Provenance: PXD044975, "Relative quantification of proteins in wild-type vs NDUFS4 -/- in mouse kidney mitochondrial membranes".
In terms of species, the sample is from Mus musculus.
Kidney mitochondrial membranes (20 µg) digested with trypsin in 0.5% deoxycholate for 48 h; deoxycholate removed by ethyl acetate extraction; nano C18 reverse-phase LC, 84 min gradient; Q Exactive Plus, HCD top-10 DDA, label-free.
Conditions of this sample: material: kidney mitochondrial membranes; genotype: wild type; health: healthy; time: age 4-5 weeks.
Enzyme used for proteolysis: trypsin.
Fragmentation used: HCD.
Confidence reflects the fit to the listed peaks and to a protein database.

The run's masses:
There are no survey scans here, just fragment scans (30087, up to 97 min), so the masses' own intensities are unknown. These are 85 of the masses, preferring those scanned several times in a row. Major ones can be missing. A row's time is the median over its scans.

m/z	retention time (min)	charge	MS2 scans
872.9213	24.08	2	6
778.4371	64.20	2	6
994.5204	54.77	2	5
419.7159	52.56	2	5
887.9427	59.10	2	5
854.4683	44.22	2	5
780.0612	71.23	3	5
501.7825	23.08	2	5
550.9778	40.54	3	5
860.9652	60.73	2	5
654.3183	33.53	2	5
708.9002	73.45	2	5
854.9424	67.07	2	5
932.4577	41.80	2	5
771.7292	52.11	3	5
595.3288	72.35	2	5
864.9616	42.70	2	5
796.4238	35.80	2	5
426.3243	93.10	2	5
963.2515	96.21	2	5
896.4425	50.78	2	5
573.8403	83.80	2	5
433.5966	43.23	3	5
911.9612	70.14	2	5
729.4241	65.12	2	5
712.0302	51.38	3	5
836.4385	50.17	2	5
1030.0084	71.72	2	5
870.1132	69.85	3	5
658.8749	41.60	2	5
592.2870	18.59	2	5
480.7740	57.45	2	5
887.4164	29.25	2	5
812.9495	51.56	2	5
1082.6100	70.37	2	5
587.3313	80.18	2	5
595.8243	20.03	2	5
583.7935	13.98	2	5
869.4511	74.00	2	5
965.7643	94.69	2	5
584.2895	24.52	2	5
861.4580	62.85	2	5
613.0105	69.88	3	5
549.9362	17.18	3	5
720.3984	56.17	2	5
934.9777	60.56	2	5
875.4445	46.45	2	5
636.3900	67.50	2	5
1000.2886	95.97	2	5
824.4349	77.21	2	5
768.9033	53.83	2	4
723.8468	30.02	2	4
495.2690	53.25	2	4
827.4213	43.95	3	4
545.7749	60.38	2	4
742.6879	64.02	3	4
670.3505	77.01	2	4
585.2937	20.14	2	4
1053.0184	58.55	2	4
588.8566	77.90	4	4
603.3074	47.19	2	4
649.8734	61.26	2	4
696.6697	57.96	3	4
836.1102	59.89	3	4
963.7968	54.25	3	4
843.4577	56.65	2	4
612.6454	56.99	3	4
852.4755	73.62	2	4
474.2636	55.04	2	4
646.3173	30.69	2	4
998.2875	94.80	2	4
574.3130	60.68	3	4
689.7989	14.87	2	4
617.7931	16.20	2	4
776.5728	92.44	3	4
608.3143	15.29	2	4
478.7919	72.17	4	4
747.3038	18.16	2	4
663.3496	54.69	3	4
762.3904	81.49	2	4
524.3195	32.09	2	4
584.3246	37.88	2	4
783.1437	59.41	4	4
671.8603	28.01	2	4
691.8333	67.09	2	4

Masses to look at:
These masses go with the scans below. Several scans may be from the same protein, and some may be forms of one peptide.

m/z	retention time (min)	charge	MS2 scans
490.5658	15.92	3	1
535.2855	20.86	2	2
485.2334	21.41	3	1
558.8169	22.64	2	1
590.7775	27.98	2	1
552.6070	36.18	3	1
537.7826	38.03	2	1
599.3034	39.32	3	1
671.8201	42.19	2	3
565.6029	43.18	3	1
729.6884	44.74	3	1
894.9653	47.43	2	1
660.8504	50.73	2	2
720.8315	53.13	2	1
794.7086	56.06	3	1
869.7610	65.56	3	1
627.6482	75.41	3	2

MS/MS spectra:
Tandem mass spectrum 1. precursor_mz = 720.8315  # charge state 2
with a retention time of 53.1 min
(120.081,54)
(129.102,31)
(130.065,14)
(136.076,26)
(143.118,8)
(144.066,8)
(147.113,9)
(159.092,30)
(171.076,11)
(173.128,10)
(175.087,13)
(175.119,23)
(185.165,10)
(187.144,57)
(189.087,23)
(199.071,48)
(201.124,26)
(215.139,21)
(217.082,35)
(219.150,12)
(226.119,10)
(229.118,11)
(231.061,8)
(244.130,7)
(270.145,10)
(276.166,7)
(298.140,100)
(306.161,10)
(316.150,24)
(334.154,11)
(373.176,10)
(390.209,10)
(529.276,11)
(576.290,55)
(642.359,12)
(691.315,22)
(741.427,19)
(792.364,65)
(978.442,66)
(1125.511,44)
Fragment matches:
m/z 120.081: F immonium
m/z 159.092: W immonium
m/z 173.128: TV-CO internal
m/z 175.119: y1
m/z 189.087: a2
m/z 199.071: b2-H2O
m/z 201.124: TV internal
m/z 217.082: b2
m/z 276.166: y2
m/z 298.140: b3-H2O
m/z 306.161: FW-CO internal
m/z 316.150: b3
m/z 334.154: FW internal
m/z 390.209: y3
m/z 576.290: y4
m/z 691.315: y5
m/z 792.364: y6
m/z 978.442: y7
m/z 1125.511: y8
Call: DTVFWTDWNTR 99%

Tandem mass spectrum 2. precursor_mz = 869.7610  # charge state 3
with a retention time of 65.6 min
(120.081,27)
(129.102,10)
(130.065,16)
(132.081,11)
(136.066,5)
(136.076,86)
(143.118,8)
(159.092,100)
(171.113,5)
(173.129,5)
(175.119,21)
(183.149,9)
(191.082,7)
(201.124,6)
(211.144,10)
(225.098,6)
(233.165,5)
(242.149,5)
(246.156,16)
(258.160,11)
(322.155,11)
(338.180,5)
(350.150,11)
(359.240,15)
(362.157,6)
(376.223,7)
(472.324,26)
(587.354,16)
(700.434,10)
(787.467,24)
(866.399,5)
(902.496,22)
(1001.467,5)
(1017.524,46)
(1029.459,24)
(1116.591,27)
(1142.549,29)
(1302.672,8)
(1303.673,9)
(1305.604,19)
Fragment matches:
m/z 136.076: Y immonium
m/z 143.118: a2
m/z 159.092: W immonium
m/z 171.113: b2
m/z 173.129: SL-CO internal
m/z 175.119: y1
m/z 201.124: SL internal
m/z 242.149: b3
m/z 246.156: y2
m/z 322.155: YW-CO internal
m/z 350.150: YW internal
m/z 359.240: y3
m/z 472.324: y4
m/z 587.354: y5
m/z 700.434: y6
m/z 787.467: y7
m/z 866.399: b9
m/z 902.496: y8
m/z 1001.467: a10
m/z 1017.524: y9
m/z 1029.459: b10
m/z 1116.591: y10
m/z 1142.549: b11
m/z 1302.672: y11
m/z 1303.673: y11 iso1
m/z 1305.604: b12
Call: GLAVDHDTGYIYWVDDSLDIIAR 99%

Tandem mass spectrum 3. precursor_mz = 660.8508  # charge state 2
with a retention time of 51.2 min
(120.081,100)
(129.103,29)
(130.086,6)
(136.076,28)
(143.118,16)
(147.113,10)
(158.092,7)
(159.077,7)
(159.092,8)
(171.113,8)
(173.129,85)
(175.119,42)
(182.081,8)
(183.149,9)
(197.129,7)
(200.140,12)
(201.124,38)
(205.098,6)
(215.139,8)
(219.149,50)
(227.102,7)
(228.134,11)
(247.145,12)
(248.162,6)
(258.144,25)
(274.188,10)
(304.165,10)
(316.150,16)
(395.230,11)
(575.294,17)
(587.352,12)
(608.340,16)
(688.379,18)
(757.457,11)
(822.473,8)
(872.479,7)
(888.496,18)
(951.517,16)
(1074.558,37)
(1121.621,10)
Fragment matches:
m/z 120.081: F immonium
m/z 158.092: y1-NH3
m/z 159.092: W immonium
m/z 173.129: SI-CO internal
m/z 175.119: y1
m/z 201.124: SI internal
m/z 205.098: FG internal
m/z 219.149: a2
m/z 247.145: b2
m/z 304.165: b3
m/z 575.294: y4
m/z 688.379: y5
m/z 888.496: y7
m/z 1074.558: y9
Call: VFGESIIWVDR 99%

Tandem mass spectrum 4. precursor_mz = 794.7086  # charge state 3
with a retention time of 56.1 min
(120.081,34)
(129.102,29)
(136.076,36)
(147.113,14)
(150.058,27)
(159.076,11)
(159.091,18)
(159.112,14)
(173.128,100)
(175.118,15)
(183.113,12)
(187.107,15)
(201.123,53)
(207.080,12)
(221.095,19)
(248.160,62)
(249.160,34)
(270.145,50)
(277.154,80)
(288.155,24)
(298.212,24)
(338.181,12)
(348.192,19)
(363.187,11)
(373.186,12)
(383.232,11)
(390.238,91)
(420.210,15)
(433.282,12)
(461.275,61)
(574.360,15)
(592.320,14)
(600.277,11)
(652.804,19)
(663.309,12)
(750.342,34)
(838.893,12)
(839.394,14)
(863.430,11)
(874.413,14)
Fragment matches:
m/z 120.081: F immonium
m/z 150.058: y1
m/z 173.128: a2
m/z 183.113: b2-H2O
m/z 201.123: b2
m/z 207.080: y2
m/z 338.181: b3
m/z 373.186: PFQ internal
m/z 600.277: b5
m/z 652.804: b11^2
m/z 838.893: b14^2
m/z 839.394: b14^2 iso1
m/z 874.413: b15^2
Call: SLHFDPQDHNLPFQAISVEGM 90%

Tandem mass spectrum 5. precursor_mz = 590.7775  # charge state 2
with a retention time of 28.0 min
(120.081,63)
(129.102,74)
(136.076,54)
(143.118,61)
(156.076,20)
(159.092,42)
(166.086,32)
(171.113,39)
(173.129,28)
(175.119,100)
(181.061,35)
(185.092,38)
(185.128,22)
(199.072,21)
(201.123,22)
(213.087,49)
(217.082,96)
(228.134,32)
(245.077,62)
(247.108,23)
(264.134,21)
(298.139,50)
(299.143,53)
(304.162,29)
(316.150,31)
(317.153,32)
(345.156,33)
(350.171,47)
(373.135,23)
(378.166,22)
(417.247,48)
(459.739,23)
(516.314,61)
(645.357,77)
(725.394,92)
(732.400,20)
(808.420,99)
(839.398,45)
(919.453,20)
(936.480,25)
Fragment matches:
m/z 136.076: Y immonium
m/z 175.119: y1
m/z 217.082: a2
m/z 245.077: b2
m/z 304.162: y2
m/z 373.135: b3
m/z 417.247: y3
m/z 459.739: y7-H2O^2
m/z 516.314: y4
m/z 645.357: y5
m/z 808.420: y6
m/z 919.453: y7-NH3
m/z 936.480: y7
Call: DEQYEVIER 99%

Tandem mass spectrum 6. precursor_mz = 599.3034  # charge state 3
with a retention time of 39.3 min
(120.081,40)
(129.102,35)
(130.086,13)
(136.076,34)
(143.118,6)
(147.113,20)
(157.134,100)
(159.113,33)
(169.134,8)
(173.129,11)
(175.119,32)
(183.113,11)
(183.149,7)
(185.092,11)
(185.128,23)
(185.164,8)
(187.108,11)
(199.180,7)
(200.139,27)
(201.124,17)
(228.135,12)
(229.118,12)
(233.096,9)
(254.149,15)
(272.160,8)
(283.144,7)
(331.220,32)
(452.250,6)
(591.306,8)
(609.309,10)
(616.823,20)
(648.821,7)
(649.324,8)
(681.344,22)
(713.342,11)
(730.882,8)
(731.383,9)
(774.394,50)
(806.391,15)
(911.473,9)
Fragment matches:
m/z 136.076: Y immonium
m/z 157.134: a2
m/z 159.113: SV-CO internal
m/z 173.129: IS-CO internal
m/z 175.119: y1
m/z 183.113: IS-H2O internal
m/z 185.128: b2
m/z 187.108: SV internal
m/z 201.124: IS internal
m/z 229.118: VE internal
m/z 254.149: b3-H2O
m/z 272.160: b3
m/z 331.220: y2
m/z 609.309: y4
m/z 616.823: y11-CH4SO^2
m/z 648.821: y11^2
m/z 649.324: y11^2 iso1
m/z 681.344: y12-CH4SO^2
m/z 713.342: y12^2
m/z 774.394: y14-CH4SO^2
m/z 806.391: y14^2
Call: AISVEGM[Oxidation]AIALDYDRR 90%

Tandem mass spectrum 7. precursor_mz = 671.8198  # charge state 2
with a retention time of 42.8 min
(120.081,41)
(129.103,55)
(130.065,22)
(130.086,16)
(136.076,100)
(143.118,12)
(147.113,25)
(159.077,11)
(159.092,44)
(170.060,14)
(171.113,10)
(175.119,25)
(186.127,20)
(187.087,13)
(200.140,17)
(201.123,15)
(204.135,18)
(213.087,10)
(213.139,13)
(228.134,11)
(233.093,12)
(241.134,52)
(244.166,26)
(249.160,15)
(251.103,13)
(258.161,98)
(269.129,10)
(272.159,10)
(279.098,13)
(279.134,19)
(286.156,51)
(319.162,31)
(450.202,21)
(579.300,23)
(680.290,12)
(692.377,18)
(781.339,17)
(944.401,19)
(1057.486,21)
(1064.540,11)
Fragment matches:
m/z 136.076: Y immonium
m/z 175.119: y1
m/z 251.103: a2
m/z 279.098: b2
m/z 692.377: y6
m/z 1064.540: y10
Call: YDGSDLIAMTTR 90%

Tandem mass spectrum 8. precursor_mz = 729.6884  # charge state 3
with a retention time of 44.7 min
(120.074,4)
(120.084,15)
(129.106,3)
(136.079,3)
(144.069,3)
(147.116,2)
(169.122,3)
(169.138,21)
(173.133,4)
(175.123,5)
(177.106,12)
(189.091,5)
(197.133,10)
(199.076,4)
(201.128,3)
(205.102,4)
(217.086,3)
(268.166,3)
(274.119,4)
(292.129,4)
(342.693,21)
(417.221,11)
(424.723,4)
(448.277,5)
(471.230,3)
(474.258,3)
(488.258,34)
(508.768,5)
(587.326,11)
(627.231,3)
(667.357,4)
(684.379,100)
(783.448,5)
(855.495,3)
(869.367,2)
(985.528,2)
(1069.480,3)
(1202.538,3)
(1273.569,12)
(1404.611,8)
Fragment matches:
m/z 268.166: PVA internal
m/z 274.119: b3-H2O
m/z 292.129: b3
m/z 342.693: y7^2
m/z 417.221: y4
m/z 471.230: y5-NH3
m/z 488.258: y5
m/z 587.326: y6
m/z 667.357: y7-NH3
m/z 684.379: y7
m/z 783.448: y8
m/z 985.528: y10
m/z 1202.538: b11
m/z 1273.569: b12
m/z 1404.611: b13
Call: GFSLELSDHSEAMVPVAGQGR 90%

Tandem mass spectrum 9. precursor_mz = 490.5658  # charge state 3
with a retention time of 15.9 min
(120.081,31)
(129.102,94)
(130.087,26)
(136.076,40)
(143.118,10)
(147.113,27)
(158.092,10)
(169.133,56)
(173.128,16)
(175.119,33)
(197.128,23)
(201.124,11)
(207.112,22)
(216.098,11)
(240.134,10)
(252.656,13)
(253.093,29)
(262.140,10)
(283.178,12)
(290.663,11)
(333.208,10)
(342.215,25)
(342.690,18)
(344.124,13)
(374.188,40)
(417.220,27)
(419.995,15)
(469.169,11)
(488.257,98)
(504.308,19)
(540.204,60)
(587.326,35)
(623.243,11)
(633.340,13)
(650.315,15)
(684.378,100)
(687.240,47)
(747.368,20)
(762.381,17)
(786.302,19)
Against scan 8, this peptide measures about 717.37 Da lighter. Shared peaks include scan 8's y4, y5, y6, y7 and y7^2. Shifted by that mass: that scan's b13 to 687.240 (b6 here).
Fragment matches:
m/z 158.092: y1-NH3
m/z 169.133: VP-CO internal
m/z 175.119: y1
m/z 197.128: VP internal
m/z 253.093: b2
m/z 342.690: y7^2
m/z 344.124: b6^2
m/z 417.220: y4
m/z 469.169: b4
m/z 488.257: y5
m/z 540.204: b5
m/z 587.326: y6
m/z 623.243: b6-CH4SO
m/z 684.378: y7
m/z 687.240: b6
m/z 786.302: b7
Call: DHSEAM[Oxidation]VPVAGQGR 99%

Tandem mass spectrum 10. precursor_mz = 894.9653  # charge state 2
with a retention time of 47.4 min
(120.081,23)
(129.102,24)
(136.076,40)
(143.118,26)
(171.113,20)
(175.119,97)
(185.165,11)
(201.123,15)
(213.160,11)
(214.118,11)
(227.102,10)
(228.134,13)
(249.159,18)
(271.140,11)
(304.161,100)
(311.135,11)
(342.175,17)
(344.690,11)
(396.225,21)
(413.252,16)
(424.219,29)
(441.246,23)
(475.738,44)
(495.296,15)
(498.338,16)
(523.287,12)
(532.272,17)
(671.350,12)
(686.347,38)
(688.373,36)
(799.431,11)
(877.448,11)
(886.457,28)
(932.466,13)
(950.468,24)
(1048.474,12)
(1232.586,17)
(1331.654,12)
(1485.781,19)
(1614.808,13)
Fragment matches:
m/z 120.081: F immonium
m/z 143.118: a2
m/z 171.113: b2
m/z 175.119: y1
m/z 214.118: NV internal
m/z 228.134: b3
m/z 271.140: GNV internal
m/z 304.161: y2
m/z 342.175: b4
m/z 413.252: a5
m/z 424.219: b5-NH3
m/z 441.246: b5
m/z 523.287: b6-NH3
m/z 532.272: y4
m/z 671.350: y5-NH3
m/z 688.373: y5
m/z 886.457: p-NH3^2
m/z 932.466: y7-H2O
m/z 950.468: y7
m/z 1048.474: y8-NH3
m/z 1232.586: y10-NH3
m/z 1331.654: y11-NH3
m/z 1485.781: b14
m/z 1614.808: b15
Call: GLGNVVALDFDRVEER 99%

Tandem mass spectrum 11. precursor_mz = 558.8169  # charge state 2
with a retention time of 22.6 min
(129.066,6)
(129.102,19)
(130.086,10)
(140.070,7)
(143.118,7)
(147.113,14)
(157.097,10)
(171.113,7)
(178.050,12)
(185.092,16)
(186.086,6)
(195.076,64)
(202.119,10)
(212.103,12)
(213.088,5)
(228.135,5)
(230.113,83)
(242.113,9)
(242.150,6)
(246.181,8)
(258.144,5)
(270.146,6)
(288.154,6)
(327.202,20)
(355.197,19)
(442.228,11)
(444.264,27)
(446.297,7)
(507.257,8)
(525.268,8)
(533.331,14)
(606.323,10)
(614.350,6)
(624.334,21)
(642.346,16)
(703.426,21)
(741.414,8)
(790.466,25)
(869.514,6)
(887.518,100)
Fragment matches:
m/z 129.102: y1-H2O
m/z 130.086: y1-NH3
m/z 143.118: GI-CO internal
m/z 147.113: y1
m/z 157.097: PS-CO internal
m/z 171.113: GI internal
m/z 185.092: PS internal
m/z 202.119: a2
m/z 212.103: b2-H2O
m/z 213.088: b2-NH3
m/z 230.113: b2
m/z 242.113: PSG internal
m/z 246.181: y2
m/z 258.144: SGI internal
m/z 270.146: STV-H2O internal
m/z 288.154: STV internal
m/z 355.197: PSGI internal
m/z 442.228: PSGIS internal
m/z 444.264: y9^2
m/z 446.297: y4
m/z 533.331: y5
m/z 790.466: y8
m/z 869.514: y9-H2O
m/z 887.518: y9
Call: TQPSGISTVVK 99%

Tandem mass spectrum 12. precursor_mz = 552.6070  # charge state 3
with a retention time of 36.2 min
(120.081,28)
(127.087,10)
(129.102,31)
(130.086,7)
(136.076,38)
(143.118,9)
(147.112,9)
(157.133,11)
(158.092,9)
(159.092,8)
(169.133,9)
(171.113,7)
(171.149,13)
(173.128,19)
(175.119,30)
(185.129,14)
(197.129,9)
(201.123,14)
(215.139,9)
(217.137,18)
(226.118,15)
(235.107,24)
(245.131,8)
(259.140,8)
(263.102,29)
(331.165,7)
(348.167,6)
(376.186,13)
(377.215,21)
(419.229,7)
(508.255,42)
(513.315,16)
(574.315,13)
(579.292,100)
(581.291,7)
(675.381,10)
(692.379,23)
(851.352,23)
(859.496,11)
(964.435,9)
Fragment matches:
m/z 136.076: Y immonium
m/z 157.133: IA-CO internal
m/z 158.092: a2
m/z 175.119: y1
m/z 185.129: IA internal
m/z 259.140: y2-NH3
m/z 377.215: y3
m/z 508.255: y4
m/z 579.292: y5
m/z 581.291: y11-H2O^2
m/z 692.379: y6
m/z 851.352: b8
m/z 964.435: b9
Call: ANKYDGSDLIAMTTR 90%

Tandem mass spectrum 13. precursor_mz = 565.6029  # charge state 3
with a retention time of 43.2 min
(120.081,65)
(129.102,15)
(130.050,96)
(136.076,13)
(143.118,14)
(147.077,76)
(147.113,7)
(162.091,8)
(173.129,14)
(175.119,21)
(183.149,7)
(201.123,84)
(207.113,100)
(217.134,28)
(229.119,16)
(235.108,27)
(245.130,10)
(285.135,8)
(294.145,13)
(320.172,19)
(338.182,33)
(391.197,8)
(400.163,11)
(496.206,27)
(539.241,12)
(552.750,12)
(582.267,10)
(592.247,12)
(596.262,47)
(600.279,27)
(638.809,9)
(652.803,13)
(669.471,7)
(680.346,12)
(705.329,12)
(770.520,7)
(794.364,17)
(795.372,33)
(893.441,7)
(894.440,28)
Compared with scan 4, this peptide measures about 687.32 Da lighter. Shared peaks include scan 4's b2, b3, b5 and b11^2.
Fragment matches:
m/z 120.081: F immonium
m/z 130.050: y1-NH3
m/z 147.077: y1
m/z 173.129: a2
m/z 201.123: b2
m/z 217.134: PF-CO internal
m/z 245.130: PF internal
m/z 285.135: HF internal
m/z 294.145: y2
m/z 320.172: b3-H2O
m/z 338.182: b3
m/z 391.197: y3
m/z 400.163: HFD internal
m/z 539.241: b9^2
m/z 582.267: b5-H2O
m/z 592.247: PQDHN internal
m/z 596.262: b10^2
m/z 600.279: b5
m/z 652.803: b11^2
m/z 705.329: PQDHNL internal
m/z 795.372: y13-H2O^2
Call: SLHFDPQDHNLPFQ 99%

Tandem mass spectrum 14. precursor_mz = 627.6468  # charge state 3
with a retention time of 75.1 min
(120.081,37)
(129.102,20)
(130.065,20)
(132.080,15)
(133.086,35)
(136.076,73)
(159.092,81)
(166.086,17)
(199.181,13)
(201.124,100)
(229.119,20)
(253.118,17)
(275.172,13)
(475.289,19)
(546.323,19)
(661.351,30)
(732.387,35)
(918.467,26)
Fragment matches:
m/z 129.102: y1-H2O
m/z 136.076: Y immonium
m/z 159.092: W immonium
m/z 201.124: a2
m/z 229.119: b2
m/z 275.172: y2
m/z 475.289: y4
m/z 546.323: y5
m/z 661.351: y6
m/z 732.387: y7
m/z 918.467: y8
Call: DLETDLLYWADASLQK 90%

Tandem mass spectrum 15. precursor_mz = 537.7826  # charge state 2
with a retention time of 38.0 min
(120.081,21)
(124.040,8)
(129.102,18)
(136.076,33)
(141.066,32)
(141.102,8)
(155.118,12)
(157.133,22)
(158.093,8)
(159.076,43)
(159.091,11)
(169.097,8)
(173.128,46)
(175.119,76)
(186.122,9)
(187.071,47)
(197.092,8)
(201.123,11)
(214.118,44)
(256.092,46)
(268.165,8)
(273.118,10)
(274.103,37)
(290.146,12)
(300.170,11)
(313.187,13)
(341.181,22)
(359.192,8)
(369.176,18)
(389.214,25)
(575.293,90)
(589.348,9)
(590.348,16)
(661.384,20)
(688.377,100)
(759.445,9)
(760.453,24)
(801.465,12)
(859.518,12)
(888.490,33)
Against scan 3, the neutral mass is about 246.14 Da lighter. Shared peaks include that scan's y1, y4, y5 and y7.
Fragment matches:
m/z 158.093: y1-NH3
m/z 159.076: a2
m/z 159.091: W immonium
m/z 173.128: SI-CO internal
m/z 175.119: y1
m/z 187.071: b2
m/z 201.123: SI internal
m/z 256.092: b3-H2O
m/z 273.118: y2-NH3
m/z 274.103: b3
m/z 290.146: y2
m/z 300.170: IW internal
m/z 369.176: b4-H2O
m/z 389.214: y3
m/z 575.293: y4
m/z 688.377: y5
m/z 801.465: y6
m/z 888.490: y7
Call: GESIIWVDR 99%

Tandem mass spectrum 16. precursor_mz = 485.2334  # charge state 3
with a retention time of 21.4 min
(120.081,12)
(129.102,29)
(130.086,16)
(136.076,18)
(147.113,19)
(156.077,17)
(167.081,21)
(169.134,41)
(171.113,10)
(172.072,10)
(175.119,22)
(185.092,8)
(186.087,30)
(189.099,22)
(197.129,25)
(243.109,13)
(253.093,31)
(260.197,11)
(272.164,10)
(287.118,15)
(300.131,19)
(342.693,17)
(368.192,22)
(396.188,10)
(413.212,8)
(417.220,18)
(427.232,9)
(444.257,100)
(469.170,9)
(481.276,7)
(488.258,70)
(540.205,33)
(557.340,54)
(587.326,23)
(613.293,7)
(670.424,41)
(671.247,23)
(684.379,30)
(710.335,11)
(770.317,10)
Compared with scan 9, the neutral mass is about 16.00 Da lighter. Shared peaks include scan 9's b4, b5, y1, y4, y5, y6, y7 and y7^2. Moved by the same mass: scan 9's b6 to 671.247, b7 to 770.317.
Fragment matches:
m/z 175.119: y1
m/z 243.109: GQG internal
m/z 253.093: b2
m/z 342.693: y7^2
m/z 417.220: y4
m/z 469.170: b4
m/z 488.258: y5
m/z 540.205: b5
m/z 587.326: y6
m/z 671.247: b6
m/z 684.379: y7
m/z 770.317: b7
Call: DHSEAMVPVAGQGR 99%

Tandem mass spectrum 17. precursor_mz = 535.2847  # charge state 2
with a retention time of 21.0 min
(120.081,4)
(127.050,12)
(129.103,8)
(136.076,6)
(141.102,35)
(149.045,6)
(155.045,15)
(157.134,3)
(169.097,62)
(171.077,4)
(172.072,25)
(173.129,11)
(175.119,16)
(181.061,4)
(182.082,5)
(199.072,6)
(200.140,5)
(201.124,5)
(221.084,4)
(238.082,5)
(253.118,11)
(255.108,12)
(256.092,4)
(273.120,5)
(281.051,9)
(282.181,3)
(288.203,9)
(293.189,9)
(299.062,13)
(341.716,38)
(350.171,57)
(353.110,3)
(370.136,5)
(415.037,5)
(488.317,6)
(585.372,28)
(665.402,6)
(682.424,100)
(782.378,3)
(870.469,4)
Fragment matches:
m/z 155.045: b2-NH3
m/z 172.072: b2
m/z 173.129: TV-CO internal
m/z 175.119: y1
m/z 201.124: TV internal
m/z 255.108: b3-H2O
m/z 256.092: b3-NH3
m/z 273.120: b3
m/z 288.203: y2
m/z 293.189: y5^2
m/z 341.716: y6^2
m/z 370.136: b4-H2O
m/z 488.317: y4
m/z 585.372: y5
m/z 665.402: y6-NH3
m/z 682.424: y6
Call: GNTDPPTVIR 99%

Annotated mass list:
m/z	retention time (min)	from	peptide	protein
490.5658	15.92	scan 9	DHSEAM[Oxidation]VPVAGQGR	Lrp2
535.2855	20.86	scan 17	GNTDPPTVIR	Lrp2
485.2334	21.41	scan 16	DHSEAMVPVAGQGR	Lrp2
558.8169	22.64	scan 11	TQPSGISTVVK	Lrp2
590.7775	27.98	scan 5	DEQYEVIER	Lrp2
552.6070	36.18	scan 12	ANKYDGSDLIAMTTR	Lrp2
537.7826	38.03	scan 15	GESIIWVDR	Lrp2
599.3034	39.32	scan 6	AISVEGM[Oxidation]AIALDYDRR	Lrp2
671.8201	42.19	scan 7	YDGSDLIAMTTR	Lrp2
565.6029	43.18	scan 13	SLHFDPQDHNLPFQ	Lrp2
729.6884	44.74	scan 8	GFSLELSDHSEAMVPVAGQGR	Lrp2
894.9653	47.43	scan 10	GLGNVVALDFDRVEER	Lrp2
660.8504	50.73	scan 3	VFGESIIWVDR	Lrp2
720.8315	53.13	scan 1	DTVFWTDWNTR	Lrp2
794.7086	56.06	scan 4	SLHFDPQDHNLPFQAISVEGM	Lrp2
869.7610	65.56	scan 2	GLAVDHDTGYIYWVDDSLDIIAR	Lrp2
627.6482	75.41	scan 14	DLETDLLYWADASLQK	Lrp2

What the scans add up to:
- Scans 1, 2, 3, 4, 5, 6, 7, 8, 9, 10, 11, 12, 13, 14, 15, 16 and 17: 16 peptides of Low-density lipoprotein receptor-related protein 2 (Lrp2, A2ARV4). These scans cover residues 1978-1986, 2076-2096, 2239-2261, 2286-2296, 2309-2318, 2401-2430, 2560-2575, 2619-2633, 2636-2646, 3227-3242 and 3420-3430 of its 4660 residues.